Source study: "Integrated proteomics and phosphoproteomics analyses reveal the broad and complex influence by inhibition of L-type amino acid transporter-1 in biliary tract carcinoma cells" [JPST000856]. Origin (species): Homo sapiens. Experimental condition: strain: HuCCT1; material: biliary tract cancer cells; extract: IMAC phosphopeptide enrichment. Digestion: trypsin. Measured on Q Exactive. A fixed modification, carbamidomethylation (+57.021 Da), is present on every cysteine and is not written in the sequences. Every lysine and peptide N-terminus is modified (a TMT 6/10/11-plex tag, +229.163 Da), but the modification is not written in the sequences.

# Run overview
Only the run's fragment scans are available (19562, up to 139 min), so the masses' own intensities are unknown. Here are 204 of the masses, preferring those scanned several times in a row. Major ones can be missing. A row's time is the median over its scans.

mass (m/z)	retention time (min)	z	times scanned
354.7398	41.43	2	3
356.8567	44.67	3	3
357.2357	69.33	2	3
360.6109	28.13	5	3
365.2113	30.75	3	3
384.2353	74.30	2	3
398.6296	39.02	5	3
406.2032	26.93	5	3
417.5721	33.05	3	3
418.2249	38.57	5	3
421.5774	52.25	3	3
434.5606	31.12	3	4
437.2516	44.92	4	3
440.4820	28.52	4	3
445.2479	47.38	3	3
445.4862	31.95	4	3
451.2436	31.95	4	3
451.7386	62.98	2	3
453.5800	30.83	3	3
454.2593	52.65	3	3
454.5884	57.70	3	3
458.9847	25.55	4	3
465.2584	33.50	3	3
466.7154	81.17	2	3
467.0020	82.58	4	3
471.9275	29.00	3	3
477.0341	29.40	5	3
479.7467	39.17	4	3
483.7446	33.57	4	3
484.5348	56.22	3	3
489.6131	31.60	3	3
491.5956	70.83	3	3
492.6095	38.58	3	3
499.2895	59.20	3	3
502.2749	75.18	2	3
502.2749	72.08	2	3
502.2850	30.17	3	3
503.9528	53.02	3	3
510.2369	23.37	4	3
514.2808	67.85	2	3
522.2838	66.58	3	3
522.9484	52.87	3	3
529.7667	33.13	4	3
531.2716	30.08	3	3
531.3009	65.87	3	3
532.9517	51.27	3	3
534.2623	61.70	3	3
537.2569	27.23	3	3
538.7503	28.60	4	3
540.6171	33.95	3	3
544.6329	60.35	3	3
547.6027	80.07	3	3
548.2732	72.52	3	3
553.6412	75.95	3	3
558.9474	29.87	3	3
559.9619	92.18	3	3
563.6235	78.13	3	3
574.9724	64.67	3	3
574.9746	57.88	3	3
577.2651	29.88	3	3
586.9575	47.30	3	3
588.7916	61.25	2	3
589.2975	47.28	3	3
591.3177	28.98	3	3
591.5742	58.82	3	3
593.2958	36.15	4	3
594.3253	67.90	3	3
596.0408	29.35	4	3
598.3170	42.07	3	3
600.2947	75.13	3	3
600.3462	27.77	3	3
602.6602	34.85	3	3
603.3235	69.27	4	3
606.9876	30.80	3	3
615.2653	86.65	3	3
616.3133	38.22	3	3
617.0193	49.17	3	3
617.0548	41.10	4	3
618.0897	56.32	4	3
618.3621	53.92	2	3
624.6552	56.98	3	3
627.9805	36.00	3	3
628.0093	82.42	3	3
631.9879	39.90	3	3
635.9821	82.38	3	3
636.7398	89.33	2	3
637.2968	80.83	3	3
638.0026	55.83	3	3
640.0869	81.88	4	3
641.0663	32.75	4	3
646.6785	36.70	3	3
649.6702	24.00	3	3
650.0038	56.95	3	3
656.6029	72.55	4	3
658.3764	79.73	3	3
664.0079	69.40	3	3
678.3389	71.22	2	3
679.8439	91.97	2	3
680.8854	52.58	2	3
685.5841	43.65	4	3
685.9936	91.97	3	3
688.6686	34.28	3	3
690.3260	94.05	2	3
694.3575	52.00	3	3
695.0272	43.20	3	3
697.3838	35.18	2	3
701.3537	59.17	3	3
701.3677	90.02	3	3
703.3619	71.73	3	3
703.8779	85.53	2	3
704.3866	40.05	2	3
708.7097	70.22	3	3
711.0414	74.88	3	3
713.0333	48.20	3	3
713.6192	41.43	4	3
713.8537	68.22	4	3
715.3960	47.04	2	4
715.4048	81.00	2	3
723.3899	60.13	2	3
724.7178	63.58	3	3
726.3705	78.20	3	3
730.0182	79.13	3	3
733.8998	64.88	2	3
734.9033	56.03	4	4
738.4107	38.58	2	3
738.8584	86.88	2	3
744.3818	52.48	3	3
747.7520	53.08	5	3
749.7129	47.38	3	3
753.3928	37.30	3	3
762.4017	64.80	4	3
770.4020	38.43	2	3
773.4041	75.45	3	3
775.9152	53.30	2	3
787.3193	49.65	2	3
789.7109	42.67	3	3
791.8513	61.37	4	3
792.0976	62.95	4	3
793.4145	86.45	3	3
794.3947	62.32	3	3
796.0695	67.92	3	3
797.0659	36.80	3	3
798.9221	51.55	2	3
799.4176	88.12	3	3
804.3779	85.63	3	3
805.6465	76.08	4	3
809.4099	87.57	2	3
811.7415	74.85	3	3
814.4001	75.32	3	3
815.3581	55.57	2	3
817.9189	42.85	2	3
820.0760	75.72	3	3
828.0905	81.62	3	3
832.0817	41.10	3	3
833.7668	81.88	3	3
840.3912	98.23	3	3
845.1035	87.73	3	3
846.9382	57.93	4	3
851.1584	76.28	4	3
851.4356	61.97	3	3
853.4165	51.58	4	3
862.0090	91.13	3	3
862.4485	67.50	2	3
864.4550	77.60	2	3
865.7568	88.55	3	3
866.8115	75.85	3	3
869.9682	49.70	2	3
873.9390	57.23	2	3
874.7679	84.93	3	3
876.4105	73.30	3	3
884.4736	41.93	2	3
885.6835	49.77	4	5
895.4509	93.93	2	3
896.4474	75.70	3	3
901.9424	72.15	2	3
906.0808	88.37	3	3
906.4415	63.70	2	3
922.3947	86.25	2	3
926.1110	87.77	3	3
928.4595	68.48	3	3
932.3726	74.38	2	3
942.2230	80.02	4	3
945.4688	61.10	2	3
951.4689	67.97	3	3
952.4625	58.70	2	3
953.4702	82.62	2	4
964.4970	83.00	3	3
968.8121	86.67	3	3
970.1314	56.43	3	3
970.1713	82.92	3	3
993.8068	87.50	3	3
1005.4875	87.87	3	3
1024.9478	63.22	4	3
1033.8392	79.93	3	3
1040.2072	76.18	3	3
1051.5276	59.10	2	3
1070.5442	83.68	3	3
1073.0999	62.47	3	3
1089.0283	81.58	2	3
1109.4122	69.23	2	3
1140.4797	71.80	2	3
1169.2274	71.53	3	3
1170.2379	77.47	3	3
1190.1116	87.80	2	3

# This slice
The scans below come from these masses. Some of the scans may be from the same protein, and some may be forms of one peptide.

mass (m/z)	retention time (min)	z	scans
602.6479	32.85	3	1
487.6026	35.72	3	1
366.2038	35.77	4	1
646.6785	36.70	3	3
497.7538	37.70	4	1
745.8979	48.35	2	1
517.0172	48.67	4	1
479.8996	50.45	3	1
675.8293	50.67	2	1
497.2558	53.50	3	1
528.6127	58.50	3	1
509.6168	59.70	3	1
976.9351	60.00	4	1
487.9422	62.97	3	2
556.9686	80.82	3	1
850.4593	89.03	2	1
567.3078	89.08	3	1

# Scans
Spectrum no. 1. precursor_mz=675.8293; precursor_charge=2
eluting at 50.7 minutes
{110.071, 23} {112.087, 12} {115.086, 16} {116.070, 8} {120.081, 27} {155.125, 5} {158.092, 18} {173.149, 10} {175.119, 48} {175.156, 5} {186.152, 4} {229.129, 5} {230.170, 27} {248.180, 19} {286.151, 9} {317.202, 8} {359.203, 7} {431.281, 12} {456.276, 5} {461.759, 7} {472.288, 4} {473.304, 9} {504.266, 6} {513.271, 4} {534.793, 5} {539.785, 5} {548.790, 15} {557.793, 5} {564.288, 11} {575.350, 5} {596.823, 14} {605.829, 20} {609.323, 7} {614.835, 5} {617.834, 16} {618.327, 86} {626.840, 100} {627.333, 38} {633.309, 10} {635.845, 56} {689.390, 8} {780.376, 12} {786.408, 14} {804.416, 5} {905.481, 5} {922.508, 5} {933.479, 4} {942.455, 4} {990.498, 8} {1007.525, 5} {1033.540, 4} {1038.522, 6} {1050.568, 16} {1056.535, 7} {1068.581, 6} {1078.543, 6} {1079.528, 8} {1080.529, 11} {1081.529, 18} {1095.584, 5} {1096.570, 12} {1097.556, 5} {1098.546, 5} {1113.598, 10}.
Call: SRFS(ph)GGFGAR, probability 85%; else none of these, probability 15%
Source protein: ATP-dependent RNA helicase DDX3X (DDX3X, O00571)
Fragment ions:
112.09: imm(R-NH3)
120.08: imm(F)
158.09: y1-NH3
175.12: y1
229.13: y2-NH3
230.17: whole tag
286.15: y3-NH3
317.20: b1
456.28: b2-NH3
473.30: b2
504.27: b8-H3PO4++
539.79: b9-H3PO4++
564.29: y6
626.84: precursor-H3PO4++
633.31: y7-H3PO4
689.39: b4-H3PO4
780.38: y8-H3PO4
1007.53: b8-H3PO4
1078.54: b9-H3PO4

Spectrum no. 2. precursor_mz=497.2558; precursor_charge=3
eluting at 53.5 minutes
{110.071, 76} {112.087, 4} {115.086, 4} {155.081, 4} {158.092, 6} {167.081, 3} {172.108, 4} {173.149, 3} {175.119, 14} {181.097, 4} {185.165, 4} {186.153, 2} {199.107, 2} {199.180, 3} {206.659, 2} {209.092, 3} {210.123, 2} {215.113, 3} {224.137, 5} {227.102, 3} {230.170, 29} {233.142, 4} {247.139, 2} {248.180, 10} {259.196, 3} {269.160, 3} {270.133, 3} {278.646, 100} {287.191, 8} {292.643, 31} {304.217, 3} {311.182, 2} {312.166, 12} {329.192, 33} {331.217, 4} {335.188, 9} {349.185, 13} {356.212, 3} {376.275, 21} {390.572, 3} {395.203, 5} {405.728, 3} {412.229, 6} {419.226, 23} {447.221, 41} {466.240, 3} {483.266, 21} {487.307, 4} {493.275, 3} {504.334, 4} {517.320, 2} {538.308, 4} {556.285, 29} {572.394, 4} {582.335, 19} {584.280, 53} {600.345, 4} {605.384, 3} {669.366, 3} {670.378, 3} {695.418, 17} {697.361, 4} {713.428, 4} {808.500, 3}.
Call: GCHLLVAT(ph)PGR, probability 99%
Source protein: ATP-dependent RNA helicase DDX3X (DDX3X, O00571) (or a close relative)
Fragment ions:
110.07: imm(H)
112.09: imm(R-NH3)
155.08: internal PG
158.09: y1-NH3
175.12: y1
215.11: y2-NH3
230.17: whole tag
259.20: a1
287.19: b1
292.64: b3++
311.18: y3-H2O
312.17: y3-NH3
329.19: y3
349.19: b4++
405.73: b5++
412.23: y4-H3PO4
419.23: a2
447.22: b2
483.27: y5-H3PO4
556.29: a3
582.34: y6-H3PO4
584.28: b3
669.37: a4
695.42: y7-H3PO4
697.36: b4
808.50: y8-H3PO4

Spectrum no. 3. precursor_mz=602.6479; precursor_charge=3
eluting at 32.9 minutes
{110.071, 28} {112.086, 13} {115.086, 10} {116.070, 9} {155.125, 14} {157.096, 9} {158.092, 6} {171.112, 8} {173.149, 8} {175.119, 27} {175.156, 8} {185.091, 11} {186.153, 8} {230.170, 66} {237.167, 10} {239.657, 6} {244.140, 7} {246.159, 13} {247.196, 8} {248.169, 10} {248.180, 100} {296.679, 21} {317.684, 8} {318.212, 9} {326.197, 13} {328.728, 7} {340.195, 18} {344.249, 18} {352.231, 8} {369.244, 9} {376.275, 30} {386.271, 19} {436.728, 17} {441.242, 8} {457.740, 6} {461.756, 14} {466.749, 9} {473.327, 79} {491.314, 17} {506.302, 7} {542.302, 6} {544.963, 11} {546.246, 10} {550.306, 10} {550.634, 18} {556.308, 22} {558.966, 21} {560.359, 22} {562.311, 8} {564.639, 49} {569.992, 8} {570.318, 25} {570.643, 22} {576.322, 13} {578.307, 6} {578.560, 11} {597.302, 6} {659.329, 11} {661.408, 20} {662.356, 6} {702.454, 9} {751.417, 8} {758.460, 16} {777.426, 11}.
Call: RHS(ph)SPSSPTSPK, probability 75%; else RHSS(ph)PSSPTSPK, probability 20%
The site of the modification is ambiguous.
Source protein: Cyclin-dependent kinase 14 (CDK14, O94921)
Fragment ions under the best match:
110.07: imm(H)
112.09: imm(R-NH3)
230.17: whole tag
237.17: y2++
296.68: b3-H3PO4++
340.20: b4-H3PO4++
376.28: y1
386.27: b1
473.33: y2
506.30: b2-NH3
560.36: y3
569.99: precursor-H3PO4+++
661.41: y4
758.46: y5

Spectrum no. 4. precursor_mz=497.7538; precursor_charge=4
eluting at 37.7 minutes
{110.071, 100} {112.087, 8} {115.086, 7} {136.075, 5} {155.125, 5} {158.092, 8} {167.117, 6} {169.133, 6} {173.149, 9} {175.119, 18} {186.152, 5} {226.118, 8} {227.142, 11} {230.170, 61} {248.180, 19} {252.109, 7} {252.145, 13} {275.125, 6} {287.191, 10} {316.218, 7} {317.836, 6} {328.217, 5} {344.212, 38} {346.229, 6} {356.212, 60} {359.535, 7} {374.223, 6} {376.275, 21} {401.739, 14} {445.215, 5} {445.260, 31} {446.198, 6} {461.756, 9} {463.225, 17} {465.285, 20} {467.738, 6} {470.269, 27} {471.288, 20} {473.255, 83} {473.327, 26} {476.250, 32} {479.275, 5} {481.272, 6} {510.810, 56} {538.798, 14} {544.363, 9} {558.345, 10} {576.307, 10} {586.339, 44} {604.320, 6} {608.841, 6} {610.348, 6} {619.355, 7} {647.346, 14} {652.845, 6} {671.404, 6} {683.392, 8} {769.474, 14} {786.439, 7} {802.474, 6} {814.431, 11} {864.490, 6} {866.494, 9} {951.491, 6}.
Call: NELPMHHNSS(ph)RK, probability 60%; else NELPMHHNS(ph)SRK, probability 40%
The site of the modification is ambiguous.
Source protein: Centromere protein C (CENPC, Q03188)
Fragment ions under the best match:
110.07: imm(H)
112.09: imm(R-NH3)
230.17: whole tag
252.11: internal HN
275.13: internal HH
316.22: a1
344.21: b1
376.28: y1
401.74: y5-H3PO4++
445.26: a2
467.74: b6-NH3++
470.27: y6-H3PO4++
473.26: b2
476.25: b6++
538.80: y7-H3PO4++
558.35: a3
586.34: b3
604.32: y8-H3PO4++
652.85: y9-H3PO4++
683.39: b4
786.44: a5
802.47: y5-H3PO4
814.43: b5
951.49: b6

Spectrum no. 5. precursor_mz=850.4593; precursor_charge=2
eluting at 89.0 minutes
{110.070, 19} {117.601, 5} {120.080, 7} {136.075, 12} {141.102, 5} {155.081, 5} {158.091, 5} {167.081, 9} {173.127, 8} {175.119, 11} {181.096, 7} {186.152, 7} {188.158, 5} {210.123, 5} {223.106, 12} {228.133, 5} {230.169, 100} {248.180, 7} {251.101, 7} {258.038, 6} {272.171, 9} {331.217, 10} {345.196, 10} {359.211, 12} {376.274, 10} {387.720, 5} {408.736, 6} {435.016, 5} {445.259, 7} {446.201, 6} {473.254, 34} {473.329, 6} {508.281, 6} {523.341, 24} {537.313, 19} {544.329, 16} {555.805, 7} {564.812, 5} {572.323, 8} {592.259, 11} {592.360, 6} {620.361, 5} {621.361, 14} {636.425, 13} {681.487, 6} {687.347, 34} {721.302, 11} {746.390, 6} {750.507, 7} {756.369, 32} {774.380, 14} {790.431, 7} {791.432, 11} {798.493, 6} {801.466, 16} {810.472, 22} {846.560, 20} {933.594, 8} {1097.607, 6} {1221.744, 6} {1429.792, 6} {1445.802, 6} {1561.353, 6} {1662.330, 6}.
Call: ENVDS(ph)PLLKF, probability 99%
Source protein: G2 and S phase-expressed protein 1 (GTSE1, Q9NYZ3)
Fragment ions:
120.08: imm(F)
230.17: whole tag
331.22: a1
359.21: b1
445.26: a2
473.25: b2
523.34: y2
544.33: a3
572.32: b3
636.43: y3
681.49: internal PLLK
687.35: b4
756.37: b5-H3PO4
801.47: precursor-H3PO4++
846.56: y5

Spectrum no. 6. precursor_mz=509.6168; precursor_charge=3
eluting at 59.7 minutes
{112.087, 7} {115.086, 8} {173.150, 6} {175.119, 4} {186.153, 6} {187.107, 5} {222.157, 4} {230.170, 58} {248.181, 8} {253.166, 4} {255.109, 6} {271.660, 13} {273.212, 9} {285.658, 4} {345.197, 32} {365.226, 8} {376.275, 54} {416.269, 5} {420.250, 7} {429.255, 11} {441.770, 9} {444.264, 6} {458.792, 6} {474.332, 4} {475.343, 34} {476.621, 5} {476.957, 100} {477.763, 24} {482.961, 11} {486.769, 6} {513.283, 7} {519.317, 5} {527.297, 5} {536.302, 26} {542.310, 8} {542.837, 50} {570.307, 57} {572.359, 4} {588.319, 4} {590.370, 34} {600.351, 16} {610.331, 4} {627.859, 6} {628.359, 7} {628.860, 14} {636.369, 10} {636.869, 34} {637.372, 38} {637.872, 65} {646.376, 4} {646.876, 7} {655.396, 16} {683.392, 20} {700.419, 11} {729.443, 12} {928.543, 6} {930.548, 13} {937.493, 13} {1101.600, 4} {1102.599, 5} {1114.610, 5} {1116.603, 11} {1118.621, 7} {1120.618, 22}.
Call: DVS(ph)GLRDVK, probability 99%
Source protein: GTP-binding protein 4 (GTPBP4, Q9BZE4)
Fragment ions:
112.09: imm(R-NH3)
230.17: whole tag
345.20: b1
365.23: y4-NH3++
376.28: y1
416.27: a2
420.25: b6-H3PO4++
444.26: b2
458.79: y6++
475.34: y2
476.96: precursor-H3PO4+++
477.76: b7-H3PO4++
513.28: b3-H3PO4
527.30: b8-H3PO4++
542.84: y8-H3PO4++
570.31: b4-H3PO4
572.36: y3-H2O
590.37: y3
683.39: b5-H3PO4
729.44: y4-NH3

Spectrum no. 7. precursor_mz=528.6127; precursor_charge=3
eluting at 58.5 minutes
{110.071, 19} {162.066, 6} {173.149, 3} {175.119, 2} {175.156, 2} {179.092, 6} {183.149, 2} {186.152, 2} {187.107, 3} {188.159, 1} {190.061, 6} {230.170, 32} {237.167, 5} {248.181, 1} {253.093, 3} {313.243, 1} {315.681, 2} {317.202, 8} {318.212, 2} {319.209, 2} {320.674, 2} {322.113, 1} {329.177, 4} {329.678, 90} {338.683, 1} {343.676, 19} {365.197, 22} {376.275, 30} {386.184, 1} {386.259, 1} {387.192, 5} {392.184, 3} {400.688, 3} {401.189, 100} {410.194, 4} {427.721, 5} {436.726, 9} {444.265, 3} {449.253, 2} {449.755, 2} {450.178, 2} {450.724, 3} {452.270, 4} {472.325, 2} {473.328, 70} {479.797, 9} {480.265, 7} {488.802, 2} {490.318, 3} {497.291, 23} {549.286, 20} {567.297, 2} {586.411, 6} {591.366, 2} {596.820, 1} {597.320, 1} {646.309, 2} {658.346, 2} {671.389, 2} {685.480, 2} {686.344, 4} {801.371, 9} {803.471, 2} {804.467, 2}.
Call: SYS(ph)HDVLPK, probability 99%
Source protein: GRB2-associated-binding protein 1 (GAB1, Q13480)
Fragment ions:
110.07: imm(H)
230.17: whole tag
237.17: y2++
253.09: internal HD
317.20: b1
343.68: b4-H3PO4++
376.28: y1
401.19: b5-H3PO4++
450.18: b5++
450.72: b6-H3PO4++
452.27: a2
473.33: y2
480.27: b2
549.29: b3-H3PO4
586.41: y3
685.48: y4
686.34: b4-H3PO4
801.37: b5-H3PO4

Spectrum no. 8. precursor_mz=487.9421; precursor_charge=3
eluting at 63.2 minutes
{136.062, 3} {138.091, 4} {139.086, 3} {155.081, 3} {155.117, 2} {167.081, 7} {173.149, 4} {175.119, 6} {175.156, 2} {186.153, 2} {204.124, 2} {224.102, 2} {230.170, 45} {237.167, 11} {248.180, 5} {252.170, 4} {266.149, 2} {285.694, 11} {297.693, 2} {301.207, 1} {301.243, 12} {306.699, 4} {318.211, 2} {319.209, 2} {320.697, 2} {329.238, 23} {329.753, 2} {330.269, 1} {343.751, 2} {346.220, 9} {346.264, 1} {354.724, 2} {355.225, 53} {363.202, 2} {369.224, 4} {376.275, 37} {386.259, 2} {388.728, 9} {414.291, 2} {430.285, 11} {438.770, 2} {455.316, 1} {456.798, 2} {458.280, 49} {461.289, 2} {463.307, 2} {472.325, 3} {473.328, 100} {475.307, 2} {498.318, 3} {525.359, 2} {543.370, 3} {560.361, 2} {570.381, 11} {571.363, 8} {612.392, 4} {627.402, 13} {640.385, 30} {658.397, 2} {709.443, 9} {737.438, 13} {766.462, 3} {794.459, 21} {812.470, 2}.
Call: VELS(ph)PGPPK, probability 90%
Fragment ions:
155.08: internal PG
230.17: whole tag
237.17: y2++
285.69: y3++
301.24: a1
329.24: b1
376.28: y1
430.29: a2
455.32: y2-H2O
458.28: b2
473.33: y2
543.37: a3
570.38: y3
571.36: b3
627.40: y4
640.39: b4-H3PO4
737.44: b5-H3PO4
794.46: b6-H3PO4

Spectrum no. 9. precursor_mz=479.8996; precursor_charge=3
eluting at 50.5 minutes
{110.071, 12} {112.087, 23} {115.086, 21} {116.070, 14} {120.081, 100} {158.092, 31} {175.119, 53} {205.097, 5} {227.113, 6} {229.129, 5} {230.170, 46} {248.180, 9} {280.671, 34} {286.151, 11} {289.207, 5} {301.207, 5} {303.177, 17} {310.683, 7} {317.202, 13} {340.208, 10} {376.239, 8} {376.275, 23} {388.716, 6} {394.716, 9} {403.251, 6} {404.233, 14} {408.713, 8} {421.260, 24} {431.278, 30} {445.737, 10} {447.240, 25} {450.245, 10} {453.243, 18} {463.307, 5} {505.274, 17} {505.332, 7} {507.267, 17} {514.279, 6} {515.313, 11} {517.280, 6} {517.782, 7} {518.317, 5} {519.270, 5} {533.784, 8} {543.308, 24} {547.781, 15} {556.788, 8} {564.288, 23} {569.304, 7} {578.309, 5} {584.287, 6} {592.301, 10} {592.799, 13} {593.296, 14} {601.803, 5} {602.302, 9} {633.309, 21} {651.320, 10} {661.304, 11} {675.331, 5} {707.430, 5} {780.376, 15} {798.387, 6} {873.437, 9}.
Relative to scan 1, this peptide measures about 87.03 Da heavier. Shared peaks include scan 1's b1, y1 and y6.
Call: SSRFS(ph)GGFGAR, probability 98%
Source protein: ATP-dependent RNA helicase DDX3X (DDX3X, O00571)
Fragment ions:
112.09: imm(R-NH3)
120.08: imm(F)
158.09: y1-NH3
175.12: y1
205.10: internal GF
229.13: y2-NH3
230.17: whole tag
280.67: b3++
286.15: y3-NH3
289.21: a1
303.18: y3
317.20: b1
376.24: a2
388.72: b5-H3PO4++
404.23: b2
445.74: b7-H3PO4++
447.24: precursor-H3PO4+++
450.25: y4
507.27: y5
519.27: b8-H3PO4++
543.31: b3-NH3
547.78: b9-H3PO4++
564.29: y6
633.31: y7-H3PO4
780.38: y8-H3PO4

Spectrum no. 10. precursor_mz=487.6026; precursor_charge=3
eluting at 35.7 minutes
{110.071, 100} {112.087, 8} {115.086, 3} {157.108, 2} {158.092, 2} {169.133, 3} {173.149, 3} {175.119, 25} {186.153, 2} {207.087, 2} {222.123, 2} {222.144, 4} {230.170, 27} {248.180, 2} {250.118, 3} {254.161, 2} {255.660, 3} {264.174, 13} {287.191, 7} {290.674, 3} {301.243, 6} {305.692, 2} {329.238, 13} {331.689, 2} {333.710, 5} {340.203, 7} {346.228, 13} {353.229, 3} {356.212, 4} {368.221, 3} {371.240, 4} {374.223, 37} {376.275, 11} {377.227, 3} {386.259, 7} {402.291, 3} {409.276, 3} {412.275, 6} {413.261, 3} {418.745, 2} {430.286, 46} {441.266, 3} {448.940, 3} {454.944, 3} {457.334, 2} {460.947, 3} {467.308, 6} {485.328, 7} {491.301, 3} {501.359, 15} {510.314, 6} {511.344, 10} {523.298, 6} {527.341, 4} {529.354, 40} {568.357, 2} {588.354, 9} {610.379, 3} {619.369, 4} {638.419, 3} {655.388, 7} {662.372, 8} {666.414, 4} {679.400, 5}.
Call: VTVHST(ph)PVRR, probability 95%
Source protein: G2 and S phase-expressed protein 1 (GTSE1, Q9NYZ3)
Fragment ions:
110.07: imm(H)
112.09: imm(R-NH3)
157.11: y1-H2O
158.09: y1-NH3
175.12: y1
230.17: whole tag
255.66: y4-NH3++
264.17: y4++
301.24: a1
305.69: y5-H3PO4++
329.24: b1
333.71: b4++
353.23: internal PVR
368.22: b5-H2O++
377.23: b5++
402.29: a2
412.28: b2-H2O
413.26: y3-NH3
418.75: b6-H3PO4++
430.29: b2
454.94: precursor-H3PO4+++
501.36: a3
510.31: y4-NH3
511.34: b3-H2O
527.34: y4
529.35: b3
610.38: y5-H3PO4
638.42: a4
666.41: b4

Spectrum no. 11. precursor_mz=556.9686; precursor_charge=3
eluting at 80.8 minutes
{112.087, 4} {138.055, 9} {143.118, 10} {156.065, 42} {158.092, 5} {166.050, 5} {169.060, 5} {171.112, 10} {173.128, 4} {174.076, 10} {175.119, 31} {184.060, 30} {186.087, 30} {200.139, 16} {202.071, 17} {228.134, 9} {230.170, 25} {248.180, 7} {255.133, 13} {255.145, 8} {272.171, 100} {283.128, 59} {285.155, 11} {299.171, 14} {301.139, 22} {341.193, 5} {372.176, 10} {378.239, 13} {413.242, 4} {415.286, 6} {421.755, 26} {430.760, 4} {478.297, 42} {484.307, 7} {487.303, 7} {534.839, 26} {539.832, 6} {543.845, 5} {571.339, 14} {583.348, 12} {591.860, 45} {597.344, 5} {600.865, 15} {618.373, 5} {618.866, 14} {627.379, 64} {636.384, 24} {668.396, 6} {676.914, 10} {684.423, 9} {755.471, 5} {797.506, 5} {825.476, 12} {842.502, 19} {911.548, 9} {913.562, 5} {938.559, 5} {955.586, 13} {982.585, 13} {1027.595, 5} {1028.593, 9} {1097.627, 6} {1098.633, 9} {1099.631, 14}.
Call: SIGLELQFS(ph)IPR, probability 90%
Source protein: CUB domain-containing protein 1 (CDCP1, Q9H5V8)
Fragment ions:
112.09: imm(R-NH3)
158.09: y1-NH3
175.12: y1
230.17: whole tag
255.15: y2-NH3
272.17: y2
413.24: internal IGLE
421.76: y7-H3PO4++
487.30: b3
842.50: b6
1099.63: b8-H2O

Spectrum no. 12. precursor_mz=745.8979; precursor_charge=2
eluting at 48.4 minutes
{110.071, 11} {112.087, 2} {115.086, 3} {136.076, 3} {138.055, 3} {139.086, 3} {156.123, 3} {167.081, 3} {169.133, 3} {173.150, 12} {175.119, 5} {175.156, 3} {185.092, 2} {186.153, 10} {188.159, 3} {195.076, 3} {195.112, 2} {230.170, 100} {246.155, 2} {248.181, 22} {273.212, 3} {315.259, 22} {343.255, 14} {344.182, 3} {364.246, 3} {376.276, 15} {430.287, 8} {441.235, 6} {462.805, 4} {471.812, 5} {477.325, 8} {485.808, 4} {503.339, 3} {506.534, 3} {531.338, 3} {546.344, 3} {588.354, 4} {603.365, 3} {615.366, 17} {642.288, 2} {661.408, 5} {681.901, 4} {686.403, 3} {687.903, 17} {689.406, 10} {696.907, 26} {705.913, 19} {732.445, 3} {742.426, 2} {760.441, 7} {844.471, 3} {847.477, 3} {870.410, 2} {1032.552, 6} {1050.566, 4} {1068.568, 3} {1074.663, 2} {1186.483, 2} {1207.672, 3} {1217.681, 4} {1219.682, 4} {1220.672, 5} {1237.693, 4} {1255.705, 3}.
Call: ISTGTASS(ph)TK, probability 95%
Source protein: Cytospin-A (SPECC1L, Q69YQ0)
Fragment ions:
230.17: whole tag
315.26: a1
343.26: b1
376.28: y1
430.29: b2
477.33: y2
503.34: a3
531.34: b3
546.34: y3-H3PO4
588.35: b4
661.41: a5
689.41: b5
696.91: precursor-H3PO4++
732.45: a6
742.43: b6-H2O
760.44: b6
847.48: b7
1050.57: y9-H3PO4

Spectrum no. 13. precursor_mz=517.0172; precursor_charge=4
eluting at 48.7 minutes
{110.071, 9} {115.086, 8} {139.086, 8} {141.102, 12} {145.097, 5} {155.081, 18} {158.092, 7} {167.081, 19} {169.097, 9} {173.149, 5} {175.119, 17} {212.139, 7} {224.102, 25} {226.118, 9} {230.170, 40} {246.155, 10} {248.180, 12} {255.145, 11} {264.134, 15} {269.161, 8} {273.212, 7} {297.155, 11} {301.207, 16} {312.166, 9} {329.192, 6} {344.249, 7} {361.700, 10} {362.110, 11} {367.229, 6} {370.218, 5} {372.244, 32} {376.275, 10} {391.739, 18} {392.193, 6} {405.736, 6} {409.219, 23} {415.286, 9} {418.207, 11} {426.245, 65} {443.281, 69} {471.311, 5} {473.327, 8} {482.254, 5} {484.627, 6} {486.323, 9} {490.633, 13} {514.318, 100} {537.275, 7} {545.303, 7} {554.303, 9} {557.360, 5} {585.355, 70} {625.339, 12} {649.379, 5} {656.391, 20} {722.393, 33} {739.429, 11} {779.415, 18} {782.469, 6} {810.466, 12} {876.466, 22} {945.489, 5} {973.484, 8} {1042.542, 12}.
Call: AAAAAAT(ph)APPSPGPAQPGPR, probability 80%; else AAAAAATAPPS(ph)PGPAQPGPR, probability 15%
The site of the modification is ambiguous.
Source protein: Sterile alpha motif domain-containing protein 1 (SAMD1, Q6SPF0)
Fragment ions under the best match:
141.10: internal AP-CO
155.08: internal PG
158.09: y1-NH3
169.10: internal AP
175.12: y1
226.12: internal QP
230.17: whole tag
255.15: y2-NH3
273.21: a1
297.16: internal PAQ
301.21: b1
312.17: y3-NH3
329.19: y3
344.25: a2
361.70: y7++
372.24: b2
409.22: y4-NH3
415.29: a3
426.25: y4
443.28: b3
482.25: y10++
486.32: a4
514.32: b4
537.28: y5-NH3
554.30: y5
557.36: a5
585.36: b5
625.34: y6
656.39: b6
722.39: y7
739.43: b7-H3PO4
779.42: y8
810.47: b8-H3PO4
876.47: y9
945.49: y10-H2O
1042.54: y11-H2O

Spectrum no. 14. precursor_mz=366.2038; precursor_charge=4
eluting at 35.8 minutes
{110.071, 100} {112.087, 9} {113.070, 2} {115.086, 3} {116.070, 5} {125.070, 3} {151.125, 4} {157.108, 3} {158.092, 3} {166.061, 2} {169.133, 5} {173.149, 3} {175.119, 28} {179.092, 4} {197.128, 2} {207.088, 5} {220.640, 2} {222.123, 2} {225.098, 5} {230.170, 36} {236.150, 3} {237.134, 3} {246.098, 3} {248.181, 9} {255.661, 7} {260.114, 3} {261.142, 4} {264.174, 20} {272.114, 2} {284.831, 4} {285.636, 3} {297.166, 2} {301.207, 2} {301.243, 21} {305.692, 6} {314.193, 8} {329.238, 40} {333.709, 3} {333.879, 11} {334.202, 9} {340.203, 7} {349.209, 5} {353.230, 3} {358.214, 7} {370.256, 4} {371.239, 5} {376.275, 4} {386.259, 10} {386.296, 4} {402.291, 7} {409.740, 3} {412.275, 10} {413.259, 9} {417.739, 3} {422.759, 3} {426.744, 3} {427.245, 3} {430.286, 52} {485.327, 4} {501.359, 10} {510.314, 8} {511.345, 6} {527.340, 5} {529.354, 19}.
Call: VTVHST(ph)PVRR via the M+1 peak, probability 75%; else VTVHS(ph)TPVRR via the M+1 peak, probability 10%; else none of these, probability 15%
The site of the modification is ambiguous.
Source protein: G2 and S phase-expressed protein 1 (GTSE1, Q9NYZ3)
Fragment ions under the best match:
110.07: imm(H)
112.09: imm(R-NH3)
157.11: y1-H2O
158.09: y1-NH3
169.13: internal PV-CO
175.12: y1
197.13: internal PV
207.09: internal HS-H2O
225.10: internal HS
230.17: whole tag
237.13: internal VH
255.66: y4-NH3++
264.17: y4++
301.24: a1
305.69: y5-H3PO4++
314.19: y2-NH3
329.24: b1
333.71: b4++
349.21: y6-H3PO4++
353.23: internal PVR
402.29: a2
412.28: b2-H2O
413.26: y3-NH3
417.74: y7-H3PO4++
430.29: b2
501.36: a3
510.31: y4-NH3
511.35: b3-H2O
527.34: y4
529.35: b3

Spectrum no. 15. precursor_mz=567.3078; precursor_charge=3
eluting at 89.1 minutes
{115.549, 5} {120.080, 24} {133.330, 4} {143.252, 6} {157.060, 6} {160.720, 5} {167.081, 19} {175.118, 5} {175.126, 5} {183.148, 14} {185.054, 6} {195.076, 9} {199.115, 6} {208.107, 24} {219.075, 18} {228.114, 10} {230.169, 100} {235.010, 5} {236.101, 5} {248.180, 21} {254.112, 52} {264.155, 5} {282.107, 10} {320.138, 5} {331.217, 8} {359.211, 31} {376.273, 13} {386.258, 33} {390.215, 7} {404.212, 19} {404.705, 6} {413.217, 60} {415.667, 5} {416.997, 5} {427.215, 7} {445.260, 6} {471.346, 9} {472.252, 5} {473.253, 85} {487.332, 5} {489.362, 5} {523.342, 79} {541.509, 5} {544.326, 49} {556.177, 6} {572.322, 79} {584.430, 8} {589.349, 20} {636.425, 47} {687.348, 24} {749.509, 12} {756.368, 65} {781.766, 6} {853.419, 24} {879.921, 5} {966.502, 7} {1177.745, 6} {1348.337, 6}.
The same neutral mass as scan 5, at another charge and at about the same time. Shared peaks include that scan's b1, b2, b3, b4, y2 and y3.
Call: ENVDS(ph)PLLKF, probability 99%
Source protein: G2 and S phase-expressed protein 1 (GTSE1, Q9NYZ3)
Fragment ions:
120.08: imm(F)
230.17: whole tag
331.22: a1
359.21: b1
445.26: a2
471.35: internal LK
473.25: b2
523.34: y2
544.33: a3
572.32: b3
584.43: internal LLK
636.43: y3
687.35: b4
749.51: y4
756.37: b5-H3PO4
853.42: b6-H3PO4
966.50: b7-H3PO4

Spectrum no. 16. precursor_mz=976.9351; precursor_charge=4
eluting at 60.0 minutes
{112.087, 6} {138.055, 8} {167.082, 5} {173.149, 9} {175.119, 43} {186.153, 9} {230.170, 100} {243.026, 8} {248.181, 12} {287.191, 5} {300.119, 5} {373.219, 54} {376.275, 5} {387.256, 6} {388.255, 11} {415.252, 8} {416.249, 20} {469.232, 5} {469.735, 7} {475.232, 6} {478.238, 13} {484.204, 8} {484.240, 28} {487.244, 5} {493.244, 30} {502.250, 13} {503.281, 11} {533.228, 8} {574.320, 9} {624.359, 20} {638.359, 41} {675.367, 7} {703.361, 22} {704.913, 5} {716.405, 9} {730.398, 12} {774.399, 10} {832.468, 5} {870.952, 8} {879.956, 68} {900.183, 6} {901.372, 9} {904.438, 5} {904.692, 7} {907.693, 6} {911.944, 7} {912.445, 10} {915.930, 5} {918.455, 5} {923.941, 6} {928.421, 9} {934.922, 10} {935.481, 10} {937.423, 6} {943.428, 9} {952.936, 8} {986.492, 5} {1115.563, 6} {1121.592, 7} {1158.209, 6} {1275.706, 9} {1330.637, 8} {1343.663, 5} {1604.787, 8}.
Call: WSAEASGKPSPSDPGS(ph)GTATM(ox)MNSSSRGSS(ph)PTR via the M+2 peak, probability 15%; else WSAEASGKPSPSDPGSGTAT(ph)M(ox)MNSSSRGSS(ph)PTR via the M+2 peak, probability 10%; else WSAEASGKPSPSDPGSGT(ph)ATM(ox)MNSSSRGSS(ph)PTR via the M+2 peak, probability 10%; else WSAEASGKPSPS(ph)DPGSGTATM(ox)MNSSSRGSS(ph)PTR via the M+2 peak, probability 10%; else none of these, probability 55%
The site of the modification is ambiguous.
Source protein: Transport and Golgi organization protein 1 homolog (MIA3, Q5JRA6), if the peptide is right
Fragment ions under the best match:
112.09: imm(R-NH3)
175.12: y1
230.17: whole tag
300.12: internal PSD
373.22: y3
388.26: a1
416.25: b1
484.20: internal PSPSD
502.25: y10-H3PO4++
503.28: b2
574.32: b3
638.36: b8++
675.37: a4
703.36: b4
730.40: b10++
774.40: b5
870.95: b13-H2O++
879.96: b13++
918.46: b7
1275.71: b8

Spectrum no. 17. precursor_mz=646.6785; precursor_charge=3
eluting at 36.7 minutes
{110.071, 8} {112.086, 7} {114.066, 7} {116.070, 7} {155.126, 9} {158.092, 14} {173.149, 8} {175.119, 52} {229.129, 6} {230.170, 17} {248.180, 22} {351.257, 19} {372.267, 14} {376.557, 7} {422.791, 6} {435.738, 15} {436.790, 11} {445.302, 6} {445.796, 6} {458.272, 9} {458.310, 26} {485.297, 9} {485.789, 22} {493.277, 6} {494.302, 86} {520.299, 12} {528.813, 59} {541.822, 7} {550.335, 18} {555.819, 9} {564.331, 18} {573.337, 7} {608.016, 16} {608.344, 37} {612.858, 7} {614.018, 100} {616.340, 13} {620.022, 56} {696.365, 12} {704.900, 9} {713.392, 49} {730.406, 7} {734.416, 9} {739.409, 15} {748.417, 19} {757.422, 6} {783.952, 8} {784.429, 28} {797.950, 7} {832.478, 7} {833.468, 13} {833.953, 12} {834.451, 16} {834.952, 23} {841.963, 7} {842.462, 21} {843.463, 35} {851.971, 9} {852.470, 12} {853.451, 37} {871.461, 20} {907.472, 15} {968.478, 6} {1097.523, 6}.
Call: KREDS(ph)APPSSVAR, probability 99%
Source protein: GTP-binding protein 4 (GTPBP4, Q9BZE4)
Fragment ions:
112.09: imm(R-NH3)
158.09: y1-NH3
175.12: y1
229.13: y2-NH3
230.17: whole tag
372.27: b2++
436.79: b3++
485.30: b4-H2O++
485.79: b4-NH3++
494.30: b4++
528.81: b5-H3PO4++
564.33: b6-H3PO4++
612.86: b7-H3PO4++
614.02: precursor-H3PO4+++
616.34: y6
696.37: y7-NH3
704.90: b9-H3PO4++
713.39: y7
748.42: b10-H3PO4++
784.43: y8
797.95: b11-H3PO4++
833.47: b12-H3PO4++
853.45: y9-H3PO4
968.48: y10-H3PO4
1097.52: y11-H3PO4

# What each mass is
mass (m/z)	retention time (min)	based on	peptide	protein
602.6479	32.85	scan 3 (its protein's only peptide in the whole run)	RHS(ph)SPSSPTSPK (site uncertain)	CDK14 (rests on one peptide)
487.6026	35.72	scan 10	VTVHST(ph)PVRR	GTSE1
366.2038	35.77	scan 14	VTVHST(ph)PVRR via the M+1 peak (site uncertain)	GTSE1
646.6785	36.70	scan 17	KREDS(ph)APPSSVAR	GTPBP4
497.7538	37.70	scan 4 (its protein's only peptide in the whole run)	NELPMHHNSS(ph)RK (site uncertain)	CENPC (rests on one peptide)
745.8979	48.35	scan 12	ISTGTASS(ph)TK	SPECC1L
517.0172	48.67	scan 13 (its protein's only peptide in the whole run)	AAAAAAT(ph)APPSPGPAQPGPR (site uncertain)	SAMD1 (rests on one peptide)
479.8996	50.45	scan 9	SSRFS(ph)GGFGAR	DDX3X
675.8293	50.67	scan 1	SRFS(ph)GGFGAR	DDX3X
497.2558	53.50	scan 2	GCHLLVAT(ph)PGR	DDX3X (or a close relative)
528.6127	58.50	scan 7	SYS(ph)HDVLPK	GAB1
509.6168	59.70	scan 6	DVS(ph)GLRDVK	GTPBP4
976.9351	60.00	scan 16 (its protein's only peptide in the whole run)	WSAEASGKPSPSDPGS(ph)GTATM(ox)MNSSSRGSS(ph)PTR via the M+2 peak (only a guess)	MIA3, if the peptide is right (rests on one peptide)
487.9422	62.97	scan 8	VELS(ph)PGPPK	-
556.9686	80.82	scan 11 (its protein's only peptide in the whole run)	SIGLELQFS(ph)IPR	CDCP1 (rests on one peptide)
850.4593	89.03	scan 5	ENVDS(ph)PLLKF	GTSE1
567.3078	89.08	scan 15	ENVDS(ph)PLLKF	GTSE1

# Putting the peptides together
- Scans 1, 2 and 9: 3 peptides of ATP-dependent RNA helicase DDX3X (DDX3X, O00571). These scans cover residues 316-326 and 590-600 of its 662 residues. 1 of the peptides could also come from a close relative.
- Scans 5, 10, 14 and 15: 2 peptides of G2 and S phase-expressed protein 1 (GTSE1, Q9NYZ3). These scans cover residues 503-512 and 730-739 of its 739 residues.
- Scans 6 and 17: 2 peptides of GTP-binding protein 4 (GTPBP4, Q9BZE4). These scans cover residues 554-566 and 576-584 of its 634 residues.